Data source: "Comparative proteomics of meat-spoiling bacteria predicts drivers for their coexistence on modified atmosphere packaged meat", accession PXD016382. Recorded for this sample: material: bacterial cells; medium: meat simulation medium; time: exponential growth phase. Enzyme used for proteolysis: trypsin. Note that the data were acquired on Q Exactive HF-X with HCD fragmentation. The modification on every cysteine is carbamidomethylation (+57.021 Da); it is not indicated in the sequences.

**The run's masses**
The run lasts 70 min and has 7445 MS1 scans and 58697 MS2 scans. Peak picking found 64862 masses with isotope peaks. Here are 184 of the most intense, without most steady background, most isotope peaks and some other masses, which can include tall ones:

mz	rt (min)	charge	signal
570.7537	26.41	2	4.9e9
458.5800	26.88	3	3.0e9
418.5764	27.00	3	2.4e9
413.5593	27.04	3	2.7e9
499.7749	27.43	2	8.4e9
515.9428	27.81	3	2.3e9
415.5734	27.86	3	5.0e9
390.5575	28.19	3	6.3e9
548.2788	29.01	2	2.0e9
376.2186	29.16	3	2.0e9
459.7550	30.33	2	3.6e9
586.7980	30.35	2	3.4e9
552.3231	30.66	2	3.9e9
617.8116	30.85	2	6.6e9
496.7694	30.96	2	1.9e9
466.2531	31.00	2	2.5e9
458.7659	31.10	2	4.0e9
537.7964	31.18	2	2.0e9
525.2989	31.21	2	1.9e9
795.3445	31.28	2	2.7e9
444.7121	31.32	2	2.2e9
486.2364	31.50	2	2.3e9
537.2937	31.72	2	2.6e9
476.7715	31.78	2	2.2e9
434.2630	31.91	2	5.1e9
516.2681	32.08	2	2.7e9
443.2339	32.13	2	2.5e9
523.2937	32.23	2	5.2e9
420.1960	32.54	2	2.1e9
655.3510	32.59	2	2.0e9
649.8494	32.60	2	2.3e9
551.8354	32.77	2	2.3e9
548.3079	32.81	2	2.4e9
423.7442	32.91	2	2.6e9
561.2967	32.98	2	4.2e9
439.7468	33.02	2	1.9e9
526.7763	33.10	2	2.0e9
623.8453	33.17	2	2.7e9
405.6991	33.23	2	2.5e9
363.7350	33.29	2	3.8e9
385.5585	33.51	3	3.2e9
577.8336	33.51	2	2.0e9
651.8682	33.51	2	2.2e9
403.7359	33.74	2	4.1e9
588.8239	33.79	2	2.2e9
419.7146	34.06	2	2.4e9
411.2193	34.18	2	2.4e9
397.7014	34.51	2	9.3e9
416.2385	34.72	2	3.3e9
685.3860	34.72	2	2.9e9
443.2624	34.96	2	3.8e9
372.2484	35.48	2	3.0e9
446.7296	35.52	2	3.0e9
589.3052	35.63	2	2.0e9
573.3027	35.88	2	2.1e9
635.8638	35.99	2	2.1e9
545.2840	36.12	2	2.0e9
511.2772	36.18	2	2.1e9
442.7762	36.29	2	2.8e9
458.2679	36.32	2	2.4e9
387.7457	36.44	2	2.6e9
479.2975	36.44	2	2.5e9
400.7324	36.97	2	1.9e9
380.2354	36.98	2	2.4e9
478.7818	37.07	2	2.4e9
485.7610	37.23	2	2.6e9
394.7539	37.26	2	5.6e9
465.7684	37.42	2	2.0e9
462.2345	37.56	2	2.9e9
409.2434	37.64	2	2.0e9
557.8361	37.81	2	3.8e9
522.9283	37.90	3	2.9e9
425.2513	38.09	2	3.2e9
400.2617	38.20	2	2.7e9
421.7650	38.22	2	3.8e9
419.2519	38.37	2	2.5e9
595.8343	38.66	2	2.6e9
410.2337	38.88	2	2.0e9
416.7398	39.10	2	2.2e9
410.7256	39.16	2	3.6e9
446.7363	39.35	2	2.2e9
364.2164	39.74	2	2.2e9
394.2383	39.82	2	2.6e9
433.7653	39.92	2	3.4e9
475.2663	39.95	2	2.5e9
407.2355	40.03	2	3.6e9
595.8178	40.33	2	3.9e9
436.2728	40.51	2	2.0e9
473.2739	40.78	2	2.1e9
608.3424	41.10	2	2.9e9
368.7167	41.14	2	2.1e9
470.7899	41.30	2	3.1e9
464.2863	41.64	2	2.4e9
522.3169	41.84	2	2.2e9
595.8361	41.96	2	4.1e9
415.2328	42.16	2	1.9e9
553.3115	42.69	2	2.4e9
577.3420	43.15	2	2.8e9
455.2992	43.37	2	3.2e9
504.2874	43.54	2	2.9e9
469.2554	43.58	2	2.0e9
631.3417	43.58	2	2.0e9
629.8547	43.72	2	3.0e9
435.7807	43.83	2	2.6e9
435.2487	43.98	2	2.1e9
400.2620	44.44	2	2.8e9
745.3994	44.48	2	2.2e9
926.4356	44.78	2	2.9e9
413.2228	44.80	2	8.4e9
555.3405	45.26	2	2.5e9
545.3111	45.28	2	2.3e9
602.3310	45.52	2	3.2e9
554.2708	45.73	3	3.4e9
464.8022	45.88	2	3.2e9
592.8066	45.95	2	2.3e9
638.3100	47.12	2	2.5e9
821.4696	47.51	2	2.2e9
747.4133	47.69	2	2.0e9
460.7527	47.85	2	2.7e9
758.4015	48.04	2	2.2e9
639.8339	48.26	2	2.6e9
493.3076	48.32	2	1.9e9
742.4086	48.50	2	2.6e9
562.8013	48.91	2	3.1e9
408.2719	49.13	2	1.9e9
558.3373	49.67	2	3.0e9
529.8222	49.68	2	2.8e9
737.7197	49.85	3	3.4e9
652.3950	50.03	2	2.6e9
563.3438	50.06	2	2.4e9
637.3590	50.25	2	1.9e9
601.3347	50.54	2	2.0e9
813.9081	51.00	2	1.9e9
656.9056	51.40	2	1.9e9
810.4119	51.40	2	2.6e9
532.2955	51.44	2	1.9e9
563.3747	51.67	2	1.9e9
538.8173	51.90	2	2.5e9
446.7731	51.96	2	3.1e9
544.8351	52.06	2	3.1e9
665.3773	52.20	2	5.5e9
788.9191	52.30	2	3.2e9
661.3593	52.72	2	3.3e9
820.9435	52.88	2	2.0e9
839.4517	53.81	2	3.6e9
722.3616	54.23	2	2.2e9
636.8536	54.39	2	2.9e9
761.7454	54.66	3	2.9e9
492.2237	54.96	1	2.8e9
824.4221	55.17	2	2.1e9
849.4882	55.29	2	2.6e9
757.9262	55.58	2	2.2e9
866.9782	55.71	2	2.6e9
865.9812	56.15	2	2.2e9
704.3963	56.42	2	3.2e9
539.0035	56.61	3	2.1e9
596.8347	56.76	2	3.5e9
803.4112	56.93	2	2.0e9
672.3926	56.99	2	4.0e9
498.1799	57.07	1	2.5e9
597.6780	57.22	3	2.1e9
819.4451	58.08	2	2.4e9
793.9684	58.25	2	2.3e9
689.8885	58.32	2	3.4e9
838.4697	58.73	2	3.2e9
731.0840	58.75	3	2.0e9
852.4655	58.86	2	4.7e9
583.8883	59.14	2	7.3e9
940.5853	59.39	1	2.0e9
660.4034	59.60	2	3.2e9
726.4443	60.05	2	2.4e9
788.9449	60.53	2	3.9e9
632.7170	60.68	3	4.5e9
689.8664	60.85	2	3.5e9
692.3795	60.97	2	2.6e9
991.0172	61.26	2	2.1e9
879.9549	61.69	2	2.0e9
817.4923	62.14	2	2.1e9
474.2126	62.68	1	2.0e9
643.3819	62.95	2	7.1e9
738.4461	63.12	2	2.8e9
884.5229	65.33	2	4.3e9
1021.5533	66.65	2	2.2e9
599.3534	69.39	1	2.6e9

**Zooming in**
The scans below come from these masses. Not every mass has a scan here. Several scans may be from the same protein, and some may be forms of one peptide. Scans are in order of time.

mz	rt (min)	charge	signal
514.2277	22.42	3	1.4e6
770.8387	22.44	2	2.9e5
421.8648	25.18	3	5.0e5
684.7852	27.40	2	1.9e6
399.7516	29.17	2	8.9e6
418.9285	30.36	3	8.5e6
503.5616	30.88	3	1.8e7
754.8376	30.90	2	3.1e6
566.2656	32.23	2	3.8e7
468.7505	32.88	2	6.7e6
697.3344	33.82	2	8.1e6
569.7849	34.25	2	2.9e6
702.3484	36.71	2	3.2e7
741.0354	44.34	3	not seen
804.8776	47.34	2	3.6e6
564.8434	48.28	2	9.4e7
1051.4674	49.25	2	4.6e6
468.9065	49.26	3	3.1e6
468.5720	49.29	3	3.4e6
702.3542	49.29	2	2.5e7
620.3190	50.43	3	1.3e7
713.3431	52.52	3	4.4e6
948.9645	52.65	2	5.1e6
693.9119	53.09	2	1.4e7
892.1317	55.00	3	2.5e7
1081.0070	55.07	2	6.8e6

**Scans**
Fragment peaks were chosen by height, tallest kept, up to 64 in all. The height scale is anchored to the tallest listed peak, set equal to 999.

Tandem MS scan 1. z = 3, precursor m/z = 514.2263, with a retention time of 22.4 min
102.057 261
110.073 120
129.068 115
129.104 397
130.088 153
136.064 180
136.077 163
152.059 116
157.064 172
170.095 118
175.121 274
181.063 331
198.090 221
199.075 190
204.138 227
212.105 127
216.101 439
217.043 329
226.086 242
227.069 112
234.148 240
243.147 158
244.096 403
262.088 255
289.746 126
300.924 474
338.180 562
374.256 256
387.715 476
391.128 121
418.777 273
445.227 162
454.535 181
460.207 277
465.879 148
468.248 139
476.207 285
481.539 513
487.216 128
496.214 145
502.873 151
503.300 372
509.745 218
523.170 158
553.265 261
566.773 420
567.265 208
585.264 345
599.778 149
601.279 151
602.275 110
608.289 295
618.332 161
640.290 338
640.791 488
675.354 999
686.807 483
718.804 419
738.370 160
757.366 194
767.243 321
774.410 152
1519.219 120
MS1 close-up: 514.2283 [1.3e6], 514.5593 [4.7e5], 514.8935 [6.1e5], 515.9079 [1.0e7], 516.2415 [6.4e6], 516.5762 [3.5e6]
Peaks accounted for: 102.057: immonium E | 175.121: y1 | 198.090: b2-CH4SO | 243.147: y4-H2O++ | 262.088: b2 | 338.180: y6++ | 374.256: y3 | 387.715: y7++ | 445.227: y8++ | 476.207: y12+++ | 503.300: y4 | 509.745: y9++ | 523.170: b4 | 566.773: y10++ | 608.289: y11-CH4SO++ | 618.332: y5 | 640.290: y11++ | 640.791: y11++ iso1 | 675.354: y6 | 767.243: b6
Putative peptide: NM[+15.9949]M[+15.9949]NEDVGDEAKR
Probability correct: 0.99
Other contenders: none found
Protein: Alpha/beta hydrolase (CNY62_08615, A0A1D2LXF3)

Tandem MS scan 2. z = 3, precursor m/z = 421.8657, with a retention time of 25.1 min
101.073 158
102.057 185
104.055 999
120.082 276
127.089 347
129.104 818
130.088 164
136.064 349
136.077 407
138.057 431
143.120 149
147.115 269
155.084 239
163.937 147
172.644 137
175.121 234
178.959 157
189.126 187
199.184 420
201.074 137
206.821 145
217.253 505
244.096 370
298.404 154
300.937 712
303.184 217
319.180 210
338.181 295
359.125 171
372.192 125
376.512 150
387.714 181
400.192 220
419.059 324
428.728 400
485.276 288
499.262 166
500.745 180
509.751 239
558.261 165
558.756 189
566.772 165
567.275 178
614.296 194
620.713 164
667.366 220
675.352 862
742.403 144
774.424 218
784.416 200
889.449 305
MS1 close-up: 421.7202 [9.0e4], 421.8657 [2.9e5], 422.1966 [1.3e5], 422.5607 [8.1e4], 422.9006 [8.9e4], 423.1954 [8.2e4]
Relative to scan 1, the neutral mass is about 277.08 Da lighter. Shared peaks include scan 1's y1, y6, y6++, y7++, y9++ and y10++.
Peaks accounted for: 102.057: immonium E | 104.055: immonium M | 175.121: y1 | 338.181: y6++ | 359.125: int(NED) | 387.714: y7++ | 500.745: y9-H2O++ | 509.751: y9++ | 558.261: y10-NH3++ | 566.772: y10++ | 567.275: y10++ iso1 | 675.352: y6 | 774.424: y7 | 889.449: y8
Putative peptide: MNEDVGDEAKR
Probability correct: 0.99
Other contenders: none found
Protein: Alpha/beta hydrolase (CNY62_08615, A0A1D2LXF3)

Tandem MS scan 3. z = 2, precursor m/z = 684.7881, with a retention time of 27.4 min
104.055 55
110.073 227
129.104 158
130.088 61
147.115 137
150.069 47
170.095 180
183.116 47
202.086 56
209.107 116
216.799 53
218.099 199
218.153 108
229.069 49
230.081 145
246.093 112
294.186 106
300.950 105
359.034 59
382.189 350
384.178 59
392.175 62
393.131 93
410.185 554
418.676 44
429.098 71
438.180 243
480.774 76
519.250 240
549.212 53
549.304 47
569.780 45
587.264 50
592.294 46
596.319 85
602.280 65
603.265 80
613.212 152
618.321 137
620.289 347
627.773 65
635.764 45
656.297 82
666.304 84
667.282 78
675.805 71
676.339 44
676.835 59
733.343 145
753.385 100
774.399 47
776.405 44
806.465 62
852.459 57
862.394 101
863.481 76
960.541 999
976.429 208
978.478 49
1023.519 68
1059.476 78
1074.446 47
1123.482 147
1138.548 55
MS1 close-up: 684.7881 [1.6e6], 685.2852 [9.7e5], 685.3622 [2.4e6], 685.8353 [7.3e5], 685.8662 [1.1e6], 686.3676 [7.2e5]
Peaks accounted for: 104.055: immonium M | 129.104: y1-H2O | 130.088: y1-NH3 | 147.115: y1 | 218.099: a2 | 218.153: y2 | 229.069: b2-NH3 | 246.093: b2 | 393.131: b3 | 519.250: y5 | 618.321: y6 | 627.773: y11++ | 733.343: y7 | 862.394: y8 | 976.429: y9 | 1059.476: y10-CH4SO | 1123.482: y10
Putative peptide: NMM[+15.9949]NEDVGDEAK
Probability correct: 0.90
Other contenders: none found
Protein: Alpha/beta hydrolase (CNY62_08615, A0A1D2LXF3)

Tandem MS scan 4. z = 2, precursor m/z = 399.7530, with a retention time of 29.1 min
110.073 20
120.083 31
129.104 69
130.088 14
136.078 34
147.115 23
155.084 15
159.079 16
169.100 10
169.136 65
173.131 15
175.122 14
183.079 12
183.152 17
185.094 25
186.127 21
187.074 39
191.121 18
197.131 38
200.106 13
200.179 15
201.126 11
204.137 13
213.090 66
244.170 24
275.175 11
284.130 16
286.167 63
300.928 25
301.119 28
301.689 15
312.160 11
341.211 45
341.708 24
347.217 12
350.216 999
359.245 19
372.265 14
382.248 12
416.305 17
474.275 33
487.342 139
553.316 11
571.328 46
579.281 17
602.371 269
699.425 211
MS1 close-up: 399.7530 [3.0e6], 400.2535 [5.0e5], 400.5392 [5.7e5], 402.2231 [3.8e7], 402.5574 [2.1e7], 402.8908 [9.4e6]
Peaks accounted for: 130.088: y1-NH3 | 147.115: y1 | 169.136: a2 | 197.131: b2 | 204.137: y2 | 301.689: y5++ | 341.708: y6-NH3++ | 350.216: y6++ | 474.275: y4 | 553.316: int(PKNRG) | 602.371: y5 | 699.425: y6
Putative peptide: VPKNRGK
Probability correct: 0.55
Other contenders: none found
Protein: Zn-finger containing protein (RAK27_10510, A0AAW9JZP6, Carnobacterium maltaromaticum), if the peptide is right

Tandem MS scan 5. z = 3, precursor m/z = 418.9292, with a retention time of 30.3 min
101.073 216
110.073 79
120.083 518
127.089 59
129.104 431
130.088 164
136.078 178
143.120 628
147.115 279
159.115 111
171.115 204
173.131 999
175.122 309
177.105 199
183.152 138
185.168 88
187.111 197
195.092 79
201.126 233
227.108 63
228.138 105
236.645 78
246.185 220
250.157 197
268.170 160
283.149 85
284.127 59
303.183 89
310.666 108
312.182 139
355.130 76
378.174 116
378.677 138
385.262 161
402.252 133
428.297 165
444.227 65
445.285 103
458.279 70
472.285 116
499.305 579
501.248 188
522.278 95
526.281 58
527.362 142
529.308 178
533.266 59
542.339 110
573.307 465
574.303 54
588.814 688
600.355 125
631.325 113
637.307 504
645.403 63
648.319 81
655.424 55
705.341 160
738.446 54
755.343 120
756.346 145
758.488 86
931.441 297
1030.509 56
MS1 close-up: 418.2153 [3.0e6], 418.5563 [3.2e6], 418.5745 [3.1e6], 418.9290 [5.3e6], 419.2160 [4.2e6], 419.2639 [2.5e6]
Peaks accounted for: 101.073: immonium Q | 175.122: y1 | 250.157: y4++ | 303.183: y2 | 402.252: y3 | 428.297: b4 | 499.305: y4 | 527.362: b5 | 600.355: y5 | 655.424: b6
Putative peptide: KVTVVQTPVQR
Probability correct: 0.90
Other contenders: none found
Protein: DUF2339 domain-containing protein (CNY62_11200, A0A1D2LCT5)

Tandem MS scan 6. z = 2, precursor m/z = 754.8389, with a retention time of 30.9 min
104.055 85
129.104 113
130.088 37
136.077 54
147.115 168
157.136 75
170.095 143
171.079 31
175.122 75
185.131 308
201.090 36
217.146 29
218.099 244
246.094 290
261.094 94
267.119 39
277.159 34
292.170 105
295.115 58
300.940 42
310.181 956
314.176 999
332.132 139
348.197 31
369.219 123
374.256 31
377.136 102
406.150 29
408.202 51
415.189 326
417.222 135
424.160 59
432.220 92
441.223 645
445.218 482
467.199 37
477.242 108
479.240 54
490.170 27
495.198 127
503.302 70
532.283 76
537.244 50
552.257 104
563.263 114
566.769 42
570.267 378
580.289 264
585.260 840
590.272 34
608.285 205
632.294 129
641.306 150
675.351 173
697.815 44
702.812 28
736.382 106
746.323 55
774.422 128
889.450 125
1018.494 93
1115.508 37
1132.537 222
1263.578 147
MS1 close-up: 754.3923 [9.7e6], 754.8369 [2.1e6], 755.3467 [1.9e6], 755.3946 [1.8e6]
Relative to scan 1, the neutral mass is about 31.99 Da lighter. Shared peaks include that scan's y1, y3, y4, y6 and y10++.
Peaks accounted for: 104.055: immonium M | 175.122: y1 | 218.099: a2 | 246.094: b2 | 374.256: y3 | 377.136: b3 | 490.170: int(MNED) | 503.302: y4 | 566.769: y10++ | 632.294: y11++ | 675.351: y6 | 697.815: y12++ | 746.323: parent-NH3++ | 774.422: y7 | 889.450: y8 | 1018.494: y9 | 1115.508: y10-NH3 | 1132.537: y10 | 1263.578: y11
Putative peptide: NMMNEDVGDEAKR
Probability correct: 0.99
Other contenders: none found
Protein: Alpha/beta hydrolase (CNY62_08615, A0A1D2LXF3)

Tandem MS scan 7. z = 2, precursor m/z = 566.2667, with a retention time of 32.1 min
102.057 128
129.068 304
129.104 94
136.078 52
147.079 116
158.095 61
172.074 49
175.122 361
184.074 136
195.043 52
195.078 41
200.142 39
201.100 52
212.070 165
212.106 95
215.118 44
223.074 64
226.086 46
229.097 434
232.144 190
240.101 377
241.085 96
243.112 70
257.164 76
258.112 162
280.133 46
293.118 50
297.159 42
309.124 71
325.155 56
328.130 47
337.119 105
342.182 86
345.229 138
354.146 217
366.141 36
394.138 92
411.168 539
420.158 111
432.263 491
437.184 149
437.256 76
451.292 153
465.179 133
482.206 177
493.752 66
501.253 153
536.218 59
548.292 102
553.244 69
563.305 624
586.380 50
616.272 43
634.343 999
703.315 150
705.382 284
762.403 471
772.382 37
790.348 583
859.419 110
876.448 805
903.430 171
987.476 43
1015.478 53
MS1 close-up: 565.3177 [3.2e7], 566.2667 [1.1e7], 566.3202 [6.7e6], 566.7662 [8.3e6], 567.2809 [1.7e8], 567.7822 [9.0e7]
Peaks accounted for: 136.078: immonium Y | 158.095: y1-NH3 | 175.122: y1 | 201.100: a2 | 212.070: b2-NH3 | 229.097: b2 | 325.155: b3-NH3 | 342.182: b3 | 501.253: y3 | 703.315: y5 | 790.348: y6 | 903.430: y7
Putative peptide: NNISSDYYR
Probability correct: 0.99
Other contenders: none found
Protein: Putative lipoprotein (yerH, A0A1D2KNC1)

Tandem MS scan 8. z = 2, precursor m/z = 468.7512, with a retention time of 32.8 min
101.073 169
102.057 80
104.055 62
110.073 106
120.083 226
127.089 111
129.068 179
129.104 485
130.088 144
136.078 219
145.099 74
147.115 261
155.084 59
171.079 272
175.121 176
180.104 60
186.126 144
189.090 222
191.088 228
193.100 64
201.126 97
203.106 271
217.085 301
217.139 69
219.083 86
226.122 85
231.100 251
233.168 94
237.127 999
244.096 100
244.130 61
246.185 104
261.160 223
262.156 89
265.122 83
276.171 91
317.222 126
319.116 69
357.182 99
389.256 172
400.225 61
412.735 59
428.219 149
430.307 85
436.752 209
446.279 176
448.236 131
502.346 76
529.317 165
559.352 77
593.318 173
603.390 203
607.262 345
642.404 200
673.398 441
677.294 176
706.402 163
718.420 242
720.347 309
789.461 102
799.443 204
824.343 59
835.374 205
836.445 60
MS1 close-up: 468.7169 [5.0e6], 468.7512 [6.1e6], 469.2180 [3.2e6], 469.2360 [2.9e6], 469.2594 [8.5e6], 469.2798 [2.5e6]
Peaks accounted for: 104.055: immonium M | 155.084: b2-CH4SO | 175.121: y1 | 191.088: a2 | 219.083: b2 | 276.171: y2 | 389.256: y3 | 436.752: parent-CH4SO++ | 502.346: y4 | 603.390: y5 | 718.420: y6 | 789.461: y7
Putative peptide: M[+15.9949]ADTLITR
Probability correct: 0.90
Other contenders: none found
Protein: Putative lipoprotein (yerH, A0A1D2KNC1)
Further peaks fit a co-eluting peptide: TYNEIAVK (2+), giving 147.115: y1 | 246.185: y2 | 265.122: b2 | 317.222: y3 | 430.307: y4 | 559.352: y5 | 673.398: y6

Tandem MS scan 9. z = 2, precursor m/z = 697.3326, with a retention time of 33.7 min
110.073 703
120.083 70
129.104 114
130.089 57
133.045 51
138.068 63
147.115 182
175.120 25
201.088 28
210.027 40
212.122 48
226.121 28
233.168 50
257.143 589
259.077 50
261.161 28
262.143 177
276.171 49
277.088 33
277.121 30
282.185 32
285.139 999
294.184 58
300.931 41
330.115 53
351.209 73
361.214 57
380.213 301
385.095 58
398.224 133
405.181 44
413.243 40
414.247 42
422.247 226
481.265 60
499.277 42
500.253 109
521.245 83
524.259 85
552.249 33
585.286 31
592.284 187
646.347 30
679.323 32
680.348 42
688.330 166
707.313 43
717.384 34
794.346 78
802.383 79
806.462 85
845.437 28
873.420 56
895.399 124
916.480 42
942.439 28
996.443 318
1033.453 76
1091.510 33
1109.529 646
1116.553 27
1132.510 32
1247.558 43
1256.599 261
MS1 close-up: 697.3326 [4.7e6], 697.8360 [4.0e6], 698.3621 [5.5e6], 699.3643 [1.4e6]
Peaks accounted for: 110.073: immonium H | 120.083: immonium F | 129.104: y1-H2O | 130.089: y1-NH3 | 133.045: immonium C(cam) | 147.115: y1 | 233.168: int(FL-CO) | 257.143: a2 | 261.161: int(FL) | 262.143: y2 | 285.139: b2 | 361.214: y3 | 380.213: b3-H2O | 398.224: b3 | 481.265: b4-H2O | 499.277: b4 | 521.245: y4 | 592.284: y5 | 688.330: parent-H2O++ | 707.313: y6 | 794.346: y7 | 802.383: b7 | 873.420: b8 | 895.399: y8 | 996.443: y9 | 1033.453: b9 | 1091.510: y10-H2O | 1109.529: y10 | 1247.558: b11 | 1256.599: y11
Putative peptide: HFLTTSDACVDK
Probability correct: 0.99
Other contenders: none found
Protein: phosphomevalonate kinase (PmvaK, A0A1D2KFS0)

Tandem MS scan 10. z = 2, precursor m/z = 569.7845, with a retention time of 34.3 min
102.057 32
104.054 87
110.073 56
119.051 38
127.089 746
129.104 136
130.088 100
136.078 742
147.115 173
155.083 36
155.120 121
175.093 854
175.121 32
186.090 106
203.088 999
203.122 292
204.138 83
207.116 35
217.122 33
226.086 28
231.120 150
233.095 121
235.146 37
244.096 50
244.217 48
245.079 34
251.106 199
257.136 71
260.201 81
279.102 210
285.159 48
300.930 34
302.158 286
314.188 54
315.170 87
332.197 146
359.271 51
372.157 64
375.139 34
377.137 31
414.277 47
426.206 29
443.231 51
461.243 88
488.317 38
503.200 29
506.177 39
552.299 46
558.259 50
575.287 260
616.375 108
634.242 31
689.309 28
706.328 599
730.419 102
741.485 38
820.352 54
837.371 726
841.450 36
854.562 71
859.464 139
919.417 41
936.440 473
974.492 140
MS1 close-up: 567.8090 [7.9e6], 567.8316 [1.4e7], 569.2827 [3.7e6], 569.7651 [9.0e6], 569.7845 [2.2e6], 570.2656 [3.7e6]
Peaks accounted for: 102.057: immonium E | 129.104: y1-H2O | 130.088: y1-NH3 | 136.078: immonium Y | 147.115: y1 | 251.106: a2 | 260.201: y2 | 279.102: b2 | 359.271: y3 | 372.157: int(ENGA) | 488.317: y4 | 616.375: y6 | 730.419: y7 | 841.450: y8-H2O | 859.464: y8 | 974.492: y9
Putative peptide: YDENGAEVLK with an M+1 precursor
Probability correct: 0.99
Other contenders: none found
Protein: Putative ABC transporter permease (BTBSAS_40042, A0A2X0QXU9)

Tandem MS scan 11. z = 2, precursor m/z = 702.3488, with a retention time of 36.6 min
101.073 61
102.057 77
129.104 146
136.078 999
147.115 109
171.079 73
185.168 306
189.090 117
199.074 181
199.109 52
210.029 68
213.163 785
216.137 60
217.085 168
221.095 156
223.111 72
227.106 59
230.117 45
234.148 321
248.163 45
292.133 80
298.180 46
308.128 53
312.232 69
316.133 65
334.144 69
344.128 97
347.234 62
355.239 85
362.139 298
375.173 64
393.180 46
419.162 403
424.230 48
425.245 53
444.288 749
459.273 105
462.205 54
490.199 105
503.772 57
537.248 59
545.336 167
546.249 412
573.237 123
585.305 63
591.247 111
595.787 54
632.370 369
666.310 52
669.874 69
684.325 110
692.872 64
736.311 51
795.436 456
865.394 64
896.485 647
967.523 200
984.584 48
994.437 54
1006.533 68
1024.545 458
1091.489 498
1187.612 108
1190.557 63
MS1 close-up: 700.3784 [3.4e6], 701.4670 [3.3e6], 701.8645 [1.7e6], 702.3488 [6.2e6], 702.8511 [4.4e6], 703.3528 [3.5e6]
Peaks accounted for: 102.057: a1 | 129.104: y1-H2O | 136.078: immonium Y | 147.115: y1 | 189.090: a2 | 199.074: b2-H2O | 199.109: int(TP) | 216.137: y2-H2O | 217.085: b2 | 221.095: int(YG) | 230.117: int(GAT) | 234.148: y2 | 292.133: int(YGA) | 298.180: int(PIS) | 308.128: int(SYG) | 347.234: y3 | 362.139: b3-H2O | 393.180: int(YGAT) | 419.162: b4-H2O | 444.288: y4 | 490.199: b5-H2O | 503.772: y10-H2O++ | 545.336: y5 | 585.305: y11-H2O++ | 591.247: b6-H2O | 632.370: y6 | 795.436: y7 | 896.485: y8 | 967.523: y9 | 1006.533: y10-H2O | 1024.545: y10 | 1187.612: y11
Putative peptide: ESYGATYSTPISK
Probability correct: 0.99
Other contenders: none found
Protein: Putative lipoprotein (yerH, A0A1D2KNC1)
Further peaks fit a co-eluting peptide: VLVPEEEETETK (2+), giving 213.163: b2 | 248.163: y2 | 312.232: b3 | 865.394: y7 | 994.437: y8 | 1091.489: y9 | 1190.557: y10

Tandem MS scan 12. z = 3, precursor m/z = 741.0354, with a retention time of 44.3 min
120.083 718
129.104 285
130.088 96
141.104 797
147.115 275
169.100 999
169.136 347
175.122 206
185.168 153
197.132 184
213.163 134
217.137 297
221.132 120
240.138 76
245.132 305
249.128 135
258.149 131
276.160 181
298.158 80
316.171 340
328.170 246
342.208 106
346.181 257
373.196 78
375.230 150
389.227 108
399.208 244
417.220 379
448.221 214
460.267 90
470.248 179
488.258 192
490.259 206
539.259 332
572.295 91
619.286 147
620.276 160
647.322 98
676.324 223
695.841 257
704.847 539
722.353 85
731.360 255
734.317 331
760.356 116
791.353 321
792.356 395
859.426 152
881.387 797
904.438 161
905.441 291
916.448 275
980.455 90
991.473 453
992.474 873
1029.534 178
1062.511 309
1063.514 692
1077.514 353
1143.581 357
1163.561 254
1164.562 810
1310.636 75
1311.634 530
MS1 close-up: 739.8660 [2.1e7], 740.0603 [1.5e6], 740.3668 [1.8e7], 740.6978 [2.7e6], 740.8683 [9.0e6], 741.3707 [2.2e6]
Peaks accounted for: 120.083: immonium F | 175.122: y1 | 448.221: y4 | 539.259: y10++ | 572.295: b11++ | 619.286: y6 | 722.353: y14-NH3++ | 734.317: y7 | 760.356: b7 | 859.426: b8 | 881.387: y8 | 916.448: b9 | 980.455: y9 | 1029.534: b10 | 1077.514: y10 | 1143.581: b11
Putative peptide: KLSDSDNVGLNPVFN[+0.9840]GNGTDR with an M+1 precursor
Probability correct: 0.60
Other contenders: KLSDSDNVGLNPVFNGN[+0.9840]GTDR with an M+1 precursor, probability 0.25
Protein: Putative lipoprotein (yerH, A0A1D2KNC1)

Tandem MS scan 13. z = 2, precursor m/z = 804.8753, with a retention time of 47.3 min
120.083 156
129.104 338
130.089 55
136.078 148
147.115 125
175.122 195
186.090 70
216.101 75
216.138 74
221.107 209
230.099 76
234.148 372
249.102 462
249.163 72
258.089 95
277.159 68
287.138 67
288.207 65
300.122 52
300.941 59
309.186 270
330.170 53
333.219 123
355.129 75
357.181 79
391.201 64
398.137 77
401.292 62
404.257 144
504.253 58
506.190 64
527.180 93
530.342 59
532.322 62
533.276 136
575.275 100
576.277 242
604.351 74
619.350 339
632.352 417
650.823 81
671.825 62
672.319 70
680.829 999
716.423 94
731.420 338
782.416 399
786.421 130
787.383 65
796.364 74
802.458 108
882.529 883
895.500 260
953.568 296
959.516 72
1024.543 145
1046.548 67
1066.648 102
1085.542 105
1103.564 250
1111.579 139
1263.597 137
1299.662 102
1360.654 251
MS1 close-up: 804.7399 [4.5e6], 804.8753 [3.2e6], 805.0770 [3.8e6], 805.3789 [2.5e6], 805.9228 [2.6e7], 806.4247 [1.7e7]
Peaks accounted for: 175.122: y1 | 221.107: a2 | 249.102: b2 | 288.207: y2 | 401.292: y3 | 506.190: b4 | 530.342: y4 | 671.825: y11-H2O++ | 672.319: y11-NH3++ | 680.829: y11++ | 716.423: y5 | 796.364: parent-NH3++ | 959.516: y7 | 1046.548: y8 | 1103.564: y9 | 1263.597: y10 | 1360.654: y11
Putative peptide: [-17.0265]-QHPCGSNEWEIIR
Probability correct: 0.99
Other contenders: none found
Protein: DUF951 domain-containing protein (BTBSAS_60085, A0A291BXQ3)

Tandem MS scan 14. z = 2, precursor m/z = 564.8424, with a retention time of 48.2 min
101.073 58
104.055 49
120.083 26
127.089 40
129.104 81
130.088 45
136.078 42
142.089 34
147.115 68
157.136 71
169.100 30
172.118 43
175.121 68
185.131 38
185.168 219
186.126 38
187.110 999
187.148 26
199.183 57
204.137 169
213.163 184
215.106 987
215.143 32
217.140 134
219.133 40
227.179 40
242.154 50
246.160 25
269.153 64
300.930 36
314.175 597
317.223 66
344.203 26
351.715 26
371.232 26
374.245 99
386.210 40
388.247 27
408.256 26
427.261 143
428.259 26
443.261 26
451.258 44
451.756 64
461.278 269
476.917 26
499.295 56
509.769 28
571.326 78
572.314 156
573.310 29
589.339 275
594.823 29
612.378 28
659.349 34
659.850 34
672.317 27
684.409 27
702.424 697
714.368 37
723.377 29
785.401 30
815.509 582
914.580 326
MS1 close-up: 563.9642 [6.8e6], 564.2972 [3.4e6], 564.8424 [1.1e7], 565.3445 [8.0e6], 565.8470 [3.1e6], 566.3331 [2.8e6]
Peaks accounted for: 101.073: immonium Q | 129.104: y1-H2O | 130.088: y1-NH3 | 147.115: y1 | 185.168: int(VL-CO) | 186.126: y2-H2O | 187.110: a2 | 199.183: int(LL-CO) | 204.137: y2 | 213.163: int(VL) | 215.106: b2 | 227.179: int(LL) | 242.154: int(LQ) | 314.175: b3 | 317.223: y3 | 351.715: y7++ | 374.245: y4 | 386.210: int(LQSG) | 408.256: y8++ | 427.261: b4 | 461.278: y5 | 571.326: y6-H2O | 572.314: y6-NH3 | 589.339: y6 | 684.409: y7-H2O | 702.424: y7 | 815.509: y8 | 914.580: y9
Putative peptide: DVVLLQSGIGK
Probability correct: 0.99
Other contenders: none found
Protein: 5'-methylthioadenosine/S-adenosylhomocysteine nucleosidase (mtnN, A0A1D2L038)

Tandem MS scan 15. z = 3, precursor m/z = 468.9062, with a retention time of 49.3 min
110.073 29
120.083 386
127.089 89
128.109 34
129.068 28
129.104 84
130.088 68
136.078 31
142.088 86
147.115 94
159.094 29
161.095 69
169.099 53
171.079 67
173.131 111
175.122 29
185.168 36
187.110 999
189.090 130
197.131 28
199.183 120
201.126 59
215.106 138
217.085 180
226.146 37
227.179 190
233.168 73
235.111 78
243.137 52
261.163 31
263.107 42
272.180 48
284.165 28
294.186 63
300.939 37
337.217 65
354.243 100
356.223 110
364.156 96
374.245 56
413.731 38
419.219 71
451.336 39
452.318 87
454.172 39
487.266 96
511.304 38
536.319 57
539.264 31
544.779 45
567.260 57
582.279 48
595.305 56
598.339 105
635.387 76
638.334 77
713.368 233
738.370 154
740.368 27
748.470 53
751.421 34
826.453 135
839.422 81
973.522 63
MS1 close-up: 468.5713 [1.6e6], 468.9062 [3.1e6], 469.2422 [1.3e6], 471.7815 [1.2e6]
Peaks accounted for: 110.073: immonium H | 120.083: immonium F | 129.104: y1-H2O | 130.088: y1-NH3 | 147.115: y1 | 173.131: int(VT-CO) | 187.110: a2 | 189.090: int(TD-CO) | 201.126: int(VT) | 215.106: b2 | 217.085: int(TD) | 233.168: int(FL-CO) | 235.111: int(DF-CO) | 261.163: int(FL) | 263.107: int(DF) | 364.156: int(TDF) | 374.245: y3 | 413.731: y7++ | 454.172: int(DSHN) | 487.266: y8++ | 511.304: y4 | 544.779: y9++ | 595.305: y10++ | 598.339: y5 | 713.368: y6 | 826.453: y7 | 973.522: y8
Putative peptide: DVTDFLDSHNIK with an M+1 precursor
Probability correct: 0.99
Other contenders: none found
Protein: Alpha/beta hydrolase (CNY62_08615, A0A1D2LXF3)

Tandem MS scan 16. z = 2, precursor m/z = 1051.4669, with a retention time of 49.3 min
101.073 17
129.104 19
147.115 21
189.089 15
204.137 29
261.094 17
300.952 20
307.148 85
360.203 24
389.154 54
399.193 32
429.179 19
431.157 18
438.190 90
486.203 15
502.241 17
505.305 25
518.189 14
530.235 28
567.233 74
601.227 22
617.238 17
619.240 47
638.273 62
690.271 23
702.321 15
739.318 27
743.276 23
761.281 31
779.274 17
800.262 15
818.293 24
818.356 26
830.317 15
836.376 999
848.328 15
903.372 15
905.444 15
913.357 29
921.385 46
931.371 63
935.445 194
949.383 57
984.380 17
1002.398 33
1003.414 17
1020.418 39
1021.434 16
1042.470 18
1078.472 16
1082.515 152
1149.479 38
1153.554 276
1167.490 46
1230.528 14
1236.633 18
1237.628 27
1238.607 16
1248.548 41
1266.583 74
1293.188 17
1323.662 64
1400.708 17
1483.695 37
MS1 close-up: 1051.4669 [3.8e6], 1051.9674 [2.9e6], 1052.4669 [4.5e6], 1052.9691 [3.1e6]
Peaks accounted for: 129.104: y1-H2O | 147.115: y1 | 189.089: b2 | 307.148: y2 | 399.193: int(PTAE) | 429.179: b6-H2O | 438.190: y3 | 486.203: b7-H2O | 530.235: int(PTAEM) | 567.233: y4 | 601.227: b8-H2O | 619.240: b8 | 638.273: y5 | 690.271: int(PTAEMC) | 739.318: y6 | 779.274: b9 | 836.376: y7 | 921.385: a11 | 931.371: b11-H2O | 935.445: y8 | 949.383: b11 | 1020.418: b12 | 1042.470: parent-H2O++ | 1082.515: y9 | 1149.479: b13-H2O | 1153.554: y10 | 1167.490: b13 | 1248.548: b14-H2O | 1323.662: y12 | 1483.695: y13
Putative peptide: TSGSGGGDCGIAFVPTAEMCK
Probability correct: 0.99
Other contenders: none found
Protein: phosphomevalonate kinase (PmvaK, A0A1D2KFS0)
Further peaks fit a co-eluting peptide: MEQLAEYGNGQFEVTTVGK (2+), giving 204.137: y2 | 261.094: b2 | 389.154: b3 | 502.241: b4 | 505.305: y5 | 702.321: b6 | 1236.633: y12

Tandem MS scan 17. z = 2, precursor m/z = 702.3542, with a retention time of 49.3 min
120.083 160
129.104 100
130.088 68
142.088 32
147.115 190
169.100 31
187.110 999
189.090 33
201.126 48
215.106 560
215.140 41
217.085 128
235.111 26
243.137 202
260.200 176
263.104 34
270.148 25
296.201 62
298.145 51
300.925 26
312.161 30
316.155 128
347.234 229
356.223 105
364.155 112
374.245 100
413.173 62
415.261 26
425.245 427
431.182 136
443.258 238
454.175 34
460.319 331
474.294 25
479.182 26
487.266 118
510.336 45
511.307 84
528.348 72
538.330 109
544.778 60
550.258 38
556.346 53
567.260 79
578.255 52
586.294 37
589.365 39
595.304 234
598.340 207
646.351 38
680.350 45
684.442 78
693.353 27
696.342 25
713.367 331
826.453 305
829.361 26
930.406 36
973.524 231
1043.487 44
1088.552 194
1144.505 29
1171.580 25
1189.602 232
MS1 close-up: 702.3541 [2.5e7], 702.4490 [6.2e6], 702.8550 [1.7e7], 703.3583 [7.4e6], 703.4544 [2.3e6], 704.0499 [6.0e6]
Peaks accounted for: 120.083: immonium F | 129.104: y1-H2O | 130.088: y1-NH3 | 147.115: y1 | 187.110: a2 | 189.090: int(TD-CO) | 201.126: int(VT) | 215.106: b2 | 217.085: int(TD) | 235.111: int(DF-CO) | 260.200: y2 | 263.104: int(DF) | 298.145: b3-H2O | 316.155: b3 | 364.155: int(TDF) | 374.245: y3 | 413.173: b4-H2O | 431.182: b4 | 454.175: int(DSHN) | 487.266: y8++ | 511.307: y4 | 544.778: y9++ | 550.258: a5 | 578.255: b5 | 586.294: y10-H2O++ | 595.304: y10++ | 598.340: y5 | 693.353: parent-H2O++ | 696.342: y6-NH3 | 713.367: y6 | 826.453: y7 | 973.524: y8 | 1088.552: y9 | 1144.505: b10 | 1171.580: y10-H2O | 1189.602: y10
Putative peptide: DVTDFLDSHNIK
Probability correct: 0.99
Other contenders: none found
Protein: Alpha/beta hydrolase (CNY62_08615, A0A1D2LXF3)

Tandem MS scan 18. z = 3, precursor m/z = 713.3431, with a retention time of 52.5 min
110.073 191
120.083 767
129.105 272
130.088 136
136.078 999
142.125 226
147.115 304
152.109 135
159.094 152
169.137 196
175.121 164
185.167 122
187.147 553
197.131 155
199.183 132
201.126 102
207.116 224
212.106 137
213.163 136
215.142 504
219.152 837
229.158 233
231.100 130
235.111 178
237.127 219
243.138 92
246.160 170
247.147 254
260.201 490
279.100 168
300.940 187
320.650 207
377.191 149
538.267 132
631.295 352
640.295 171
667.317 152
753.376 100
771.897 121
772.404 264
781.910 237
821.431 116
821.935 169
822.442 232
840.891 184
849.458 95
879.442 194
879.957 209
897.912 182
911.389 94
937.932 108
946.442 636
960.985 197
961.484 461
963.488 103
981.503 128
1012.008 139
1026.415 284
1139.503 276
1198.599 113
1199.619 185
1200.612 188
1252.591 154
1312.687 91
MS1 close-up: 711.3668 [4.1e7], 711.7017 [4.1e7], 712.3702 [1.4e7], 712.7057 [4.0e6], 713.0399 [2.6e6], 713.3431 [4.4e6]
Peaks accounted for: 110.073: immonium H | 120.083: immonium F | 136.078: immonium Y | 175.121: y1 | 219.152: a2 | 246.160: y2 | 247.147: b2 | 538.267: y4 | 631.295: y16+++ | 640.295: int(PNGSFH) | 667.317: y5 | 840.891: y14++ | 897.912: y15++ | 911.389: y7 | 937.932: b16-H2O++ | 946.442: y16++ | 981.503: b9-H2O | 1026.415: y8 | 1139.503: y9 | 1252.591: y10
Putative peptide: VFPNGSFHLLDEDEYEAR
Probability correct: 0.99
Other contenders: none found
Protein: DUF402 family protein (BTBSAS_260002, A0A1D2KWV4)

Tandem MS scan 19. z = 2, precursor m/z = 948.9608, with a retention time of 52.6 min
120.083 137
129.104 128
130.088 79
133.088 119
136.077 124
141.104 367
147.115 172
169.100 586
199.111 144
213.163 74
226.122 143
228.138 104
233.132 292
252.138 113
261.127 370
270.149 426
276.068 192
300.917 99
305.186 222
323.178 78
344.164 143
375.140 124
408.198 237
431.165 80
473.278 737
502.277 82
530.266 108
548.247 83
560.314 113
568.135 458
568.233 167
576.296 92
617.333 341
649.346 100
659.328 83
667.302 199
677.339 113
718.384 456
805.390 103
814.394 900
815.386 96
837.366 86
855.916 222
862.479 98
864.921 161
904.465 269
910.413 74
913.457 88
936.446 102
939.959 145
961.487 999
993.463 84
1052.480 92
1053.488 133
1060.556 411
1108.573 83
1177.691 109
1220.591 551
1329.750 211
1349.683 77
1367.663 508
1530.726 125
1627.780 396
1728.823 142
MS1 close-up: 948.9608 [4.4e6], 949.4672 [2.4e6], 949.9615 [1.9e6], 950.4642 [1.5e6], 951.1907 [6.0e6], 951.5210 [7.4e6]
Peaks accounted for: 120.083: immonium F | 129.104: y1-H2O | 130.088: y1-NH3 | 136.077: immonium Y | 141.104: a2 | 147.115: y1 | 169.100: b2 | 199.111: int(PT) | 226.122: int(PAG) | 233.132: int(PY-CO) | 252.138: b3-H2O | 261.127: int(PY) | 270.149: b3 | 305.186: y3 | 408.198: int(PYF) | 473.278: y5 | 502.277: a5 | 530.266: b5 | 560.314: y6 | 568.233: int(PYFC) | 617.333: y7 | 649.346: a6 | 659.328: b6-H2O | 667.302: int(PYFCV) | 677.339: b6 | 718.384: y8 | 805.390: y15-H2O++ | 814.394: y15++ | 837.366: b7 | 855.916: y16-H2O++ | 864.921: y16++ | 904.465: y9 | 936.446: b8 | 939.959: parent-H2O++ | 961.487: y10 | 993.463: b9 | 1060.556: y11 | 1220.591: y12 | 1367.663: y13 | 1530.726: y14 | 1627.780: y15 | 1728.823: y16
Putative peptide: APTPYFCVGWTGSPAGTK
Probability correct: 0.99
Other contenders: none found
Protein: phosphomevalonate kinase (PmvaK, A0A1D2KFS0)

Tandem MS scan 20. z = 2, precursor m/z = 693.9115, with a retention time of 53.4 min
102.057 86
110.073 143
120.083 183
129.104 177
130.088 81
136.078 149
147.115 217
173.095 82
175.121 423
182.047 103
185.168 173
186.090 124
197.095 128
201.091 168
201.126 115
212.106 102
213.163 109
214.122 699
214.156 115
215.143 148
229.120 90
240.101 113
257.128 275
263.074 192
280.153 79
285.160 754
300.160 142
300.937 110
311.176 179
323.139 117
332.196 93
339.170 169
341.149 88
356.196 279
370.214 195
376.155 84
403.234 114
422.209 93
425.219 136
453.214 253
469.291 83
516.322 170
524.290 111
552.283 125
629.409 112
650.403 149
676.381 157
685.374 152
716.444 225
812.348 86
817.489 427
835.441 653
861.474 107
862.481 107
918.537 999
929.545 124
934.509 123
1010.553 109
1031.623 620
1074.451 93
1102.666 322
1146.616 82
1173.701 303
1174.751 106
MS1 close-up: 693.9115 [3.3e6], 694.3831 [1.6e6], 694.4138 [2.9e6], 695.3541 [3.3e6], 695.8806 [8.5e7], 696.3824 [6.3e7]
Peaks accounted for: 175.121: y1 | 186.090: int(NA) | 197.095: b2-NH3 | 201.126: int(SI) | 214.122: b2 | 215.143: int(LT) | 229.120: int(ID) | 257.128: int(NAA) | 285.160: b3 | 339.170: b4-NH3 | 356.196: b4 | 370.214: int(NAAL) | 403.234: y3 | 516.322: y4 | 629.409: y5 | 716.444: y6 | 817.489: y7 | 918.537: y8 | 1031.623: y9 | 1102.666: y10 | 1173.701: y11
Putative peptide: VNAALTTSILIDR
Probability correct: 0.99
Other contenders: none found
Protein: 5'-methylthioadenosine/S-adenosylhomocysteine nucleosidase (mtnN, A0A1D2L038)

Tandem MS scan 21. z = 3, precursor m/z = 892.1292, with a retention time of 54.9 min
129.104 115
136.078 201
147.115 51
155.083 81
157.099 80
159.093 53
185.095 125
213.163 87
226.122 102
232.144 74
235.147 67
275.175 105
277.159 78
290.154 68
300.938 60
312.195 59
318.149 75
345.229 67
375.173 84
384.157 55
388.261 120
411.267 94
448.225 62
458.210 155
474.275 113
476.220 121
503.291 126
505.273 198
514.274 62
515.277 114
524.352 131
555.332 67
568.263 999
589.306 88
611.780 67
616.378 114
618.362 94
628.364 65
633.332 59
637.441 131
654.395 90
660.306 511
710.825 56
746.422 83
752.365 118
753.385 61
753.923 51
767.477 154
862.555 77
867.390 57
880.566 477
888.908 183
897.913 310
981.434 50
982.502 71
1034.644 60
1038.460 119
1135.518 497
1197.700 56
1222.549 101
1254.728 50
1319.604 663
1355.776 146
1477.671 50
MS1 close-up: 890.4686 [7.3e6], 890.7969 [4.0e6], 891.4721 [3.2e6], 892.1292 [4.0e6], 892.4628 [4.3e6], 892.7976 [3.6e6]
Peaks accounted for: 136.078: immonium Y | 155.083: int(PG) | 157.099: int(PS-CO) | 185.095: int(PS) | 213.163: int(IV) | 226.122: b2-H2O | 232.144: y2 | 312.195: int(PTI) | 318.149: int(PGY) | 345.229: y3 | 375.173: int(PGYG) | 384.157: int(PGND) | 411.267: int(PTIV) | 474.275: y4 | 476.220: int(PGYGT) | 524.352: int(PTIVL) | 568.263: y10++ | 589.306: y5 | 611.780: y11++ | 637.441: int(PTIVLL) | 654.395: b6 | 660.306: y12++ | 710.825: y13++ | 752.365: y6 | 767.477: b7 | 862.555: b8-H2O | 867.390: y7 | 880.566: b8 | 888.908: y17-H2O++ | 897.913: y17++ | 981.434: y8 | 1034.644: b10 | 1038.460: y9 | 1135.518: y10 | 1197.700: b11 | 1222.549: y11 | 1254.728: b12 | 1319.604: y12 | 1355.776: b13 | 1477.671: y14
Putative peptide: DKPTIVLLPGYGTPSPGNDYDELGR
Probability correct: 0.99
Other contenders: none found
Protein: Alpha/beta hydrolase (CNY62_08615, A0A1D2LXF3)

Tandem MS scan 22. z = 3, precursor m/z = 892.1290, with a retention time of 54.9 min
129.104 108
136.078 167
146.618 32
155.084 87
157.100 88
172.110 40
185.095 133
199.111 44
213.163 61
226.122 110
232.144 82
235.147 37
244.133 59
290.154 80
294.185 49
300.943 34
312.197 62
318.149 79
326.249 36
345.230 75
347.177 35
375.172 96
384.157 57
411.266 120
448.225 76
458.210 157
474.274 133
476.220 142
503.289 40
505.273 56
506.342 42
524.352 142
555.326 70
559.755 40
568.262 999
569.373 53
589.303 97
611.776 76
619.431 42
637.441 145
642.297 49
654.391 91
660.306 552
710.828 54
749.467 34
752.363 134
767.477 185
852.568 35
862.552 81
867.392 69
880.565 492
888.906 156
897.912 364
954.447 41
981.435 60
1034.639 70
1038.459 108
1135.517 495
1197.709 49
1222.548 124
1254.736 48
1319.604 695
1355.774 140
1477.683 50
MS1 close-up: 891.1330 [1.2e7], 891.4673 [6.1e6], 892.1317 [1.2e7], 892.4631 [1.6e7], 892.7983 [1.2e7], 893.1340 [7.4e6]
Same precursor as scan 21 and at about the same time. The peaks in common include scan 21's y10++, y11, y11++, y12, y12++, y13++, y14 and y17++.
Peaks accounted for: 136.078: immonium Y | 155.084: int(PG) | 157.100: int(PS-CO) | 185.095: int(PS) | 199.111: int(PT) | 213.163: int(IV) | 226.122: b2-H2O | 232.144: y2 | 244.133: b2 | 294.185: int(PTI-H2O) | 312.197: int(PTI) | 318.149: int(PGY) | 326.249: int(IVL) | 345.230: y3 | 375.172: int(PGYG) | 384.157: int(PGND) | 411.266: int(PTIV) | 474.274: y4 | 476.220: int(PGYGT) | 524.352: int(PTIVL) | 555.326: b5 | 568.262: y10++ | 589.303: y5 | 611.776: y11++ | 637.441: int(PTIVLL) | 654.391: b6 | 660.306: y12++ | 710.828: y13++ | 749.467: b7-H2O | 752.363: y6 | 767.477: b7 | 852.568: a8 | 862.552: b8-H2O | 867.392: y7 | 880.565: b8 | 888.906: y17-H2O++ | 897.912: y17++ | 954.447: y18++ | 981.435: y8 | 1034.639: b10 | 1038.459: y9 | 1135.517: y10 | 1197.709: b11 | 1222.548: y11 | 1254.736: b12 | 1319.604: y12 | 1355.774: b13 | 1477.683: y14
Putative peptide: DKPTIVLLPGYGTPSPGNDYDELGR
Probability correct: 0.99
Other contenders: none found
Protein: Alpha/beta hydrolase (CNY62_08615, A0A1D2LXF3)

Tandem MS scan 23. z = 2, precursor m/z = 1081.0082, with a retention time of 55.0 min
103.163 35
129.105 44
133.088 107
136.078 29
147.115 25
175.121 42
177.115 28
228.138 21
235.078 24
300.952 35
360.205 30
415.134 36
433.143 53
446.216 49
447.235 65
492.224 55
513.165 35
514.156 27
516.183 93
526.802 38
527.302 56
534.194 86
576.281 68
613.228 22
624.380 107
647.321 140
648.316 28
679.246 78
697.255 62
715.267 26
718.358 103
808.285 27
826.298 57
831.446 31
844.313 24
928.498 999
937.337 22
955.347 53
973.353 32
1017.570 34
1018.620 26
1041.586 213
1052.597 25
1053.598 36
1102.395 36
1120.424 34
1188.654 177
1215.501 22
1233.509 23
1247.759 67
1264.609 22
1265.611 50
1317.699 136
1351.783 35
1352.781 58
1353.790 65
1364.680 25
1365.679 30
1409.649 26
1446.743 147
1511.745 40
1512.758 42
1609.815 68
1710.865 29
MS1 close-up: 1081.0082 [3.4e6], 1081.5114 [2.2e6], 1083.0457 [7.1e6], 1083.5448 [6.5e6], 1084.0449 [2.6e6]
Peaks accounted for: 136.078: immonium Y | 175.121: y1 | 235.078: int(SM[+15.9949]) | 433.143: b4-H2O | 447.235: y4 | 534.194: b5-H2O | 576.281: y5 | 647.321: y6 | 697.255: b6-H2O | 715.267: b6 | 718.358: y7 | 826.298: b7-H2O | 831.446: y8 | 844.313: b7 | 928.498: y9 | 955.347: b8-H2O | 973.353: b8 | 1041.586: y10 | 1120.424: b9 | 1188.654: y11 | 1215.501: b10-H2O | 1233.509: b10 | 1317.699: y12 | 1446.743: y13 | 1609.815: y14 | 1710.865: y15
Putative peptide: ESSM[+15.9949]TYEEFLPLAAENSAR
Probability correct: 0.99
Other contenders: none found
Protein: 5'-methylthioadenosine/S-adenosylhomocysteine nucleosidase (mtnN, A0A1D2L038)

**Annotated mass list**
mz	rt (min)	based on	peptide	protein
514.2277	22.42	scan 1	NM[+15.9949]M[+15.9949]NEDVGDEAKR	Alpha/beta hydrolase (A0A1D2LXF3)
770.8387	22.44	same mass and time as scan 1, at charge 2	NM[+15.9949]M[+15.9949]NEDVGDEAKR	Alpha/beta hydrolase (A0A1D2LXF3)
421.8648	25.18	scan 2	MNEDVGDEAKR	Alpha/beta hydrolase (A0A1D2LXF3)
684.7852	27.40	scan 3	NMM[+15.9949]NEDVGDEAK	Alpha/beta hydrolase (A0A1D2LXF3)
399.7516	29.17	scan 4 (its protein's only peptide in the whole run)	VPKNRGK (uncertain)	Zn-finger containing protein (A0AAW9JZP6), if the peptide is right (rests on one peptide)
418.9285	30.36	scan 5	KVTVVQTPVQR	DUF2339 domain-containing protein (A0A1D2LCT5)
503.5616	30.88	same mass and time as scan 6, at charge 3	NMMNEDVGDEAKR	Alpha/beta hydrolase (A0A1D2LXF3)
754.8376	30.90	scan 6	NMMNEDVGDEAKR	Alpha/beta hydrolase (A0A1D2LXF3)
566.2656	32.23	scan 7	NNISSDYYR	yerH
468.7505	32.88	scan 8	M[+15.9949]ADTLITR	yerH
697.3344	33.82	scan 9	HFLTTSDACVDK	PmvaK
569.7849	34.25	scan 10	YDENGAEVLK with an M+1 precursor	Putative ABC transporter permease (A0A2X0QXU9)
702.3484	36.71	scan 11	ESYGATYSTPISK	yerH
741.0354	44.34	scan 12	KLSDSDNVGLNPVFN[+0.9840]GNGTDR with an M+1 precursor (uncertain)	yerH
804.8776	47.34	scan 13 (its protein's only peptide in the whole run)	[-17.0265]-QHPCGSNEWEIIR	DUF951 domain-containing protein (A0A291BXQ3) (rests on one peptide)
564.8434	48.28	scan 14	DVVLLQSGIGK	mtnN
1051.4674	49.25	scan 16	TSGSGGGDCGIAFVPTAEMCK	PmvaK
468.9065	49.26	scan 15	DVTDFLDSHNIK with an M+1 precursor	Alpha/beta hydrolase (A0A1D2LXF3)
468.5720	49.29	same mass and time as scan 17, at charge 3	DVTDFLDSHNIK	Alpha/beta hydrolase (A0A1D2LXF3)
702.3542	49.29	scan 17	DVTDFLDSHNIK	Alpha/beta hydrolase (A0A1D2LXF3)
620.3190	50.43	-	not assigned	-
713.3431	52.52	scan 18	VFPNGSFHLLDEDEYEAR	DUF402 family protein (A0A1D2KWV4)
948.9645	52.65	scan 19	APTPYFCVGWTGSPAGTK	PmvaK
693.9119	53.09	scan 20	VNAALTTSILIDR	mtnN
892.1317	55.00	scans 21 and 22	DKPTIVLLPGYGTPSPGNDYDELGR	Alpha/beta hydrolase (A0A1D2LXF3)
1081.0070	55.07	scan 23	ESSM[+15.9949]TYEEFLPLAAENSAR	mtnN

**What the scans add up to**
- Scans 1, 2, 3, 6, 15, 17, 21 and 22: 5 peptides of Alpha/beta hydrolase (CNY62_08615, A0A1D2LXF3). These scans cover residues 70-94, 228-240 and 311-322 of its 322 residues.
- Scans 7, 8, 11 and 12: 4 peptides of Putative lipoprotein (yerH, A0A1D2KNC1). These scans cover residues 45-53, 127-147, 188-200 and 210-217 of its 387 residues.
- Scans 9, 16 and 19: 3 peptides of phosphomevalonate kinase (PmvaK, A0A1D2KFS0). These scans cover residues 207-224, 243-254 and 310-330 of its 358 residues.
- Scans 14, 20 and 23: 3 peptides of 5'-methylthioadenosine/S-adenosylhomocysteine nucleosidase (mtnN, A0A1D2L038). These scans cover residues 42-65 and 204-222 of its 232 residues.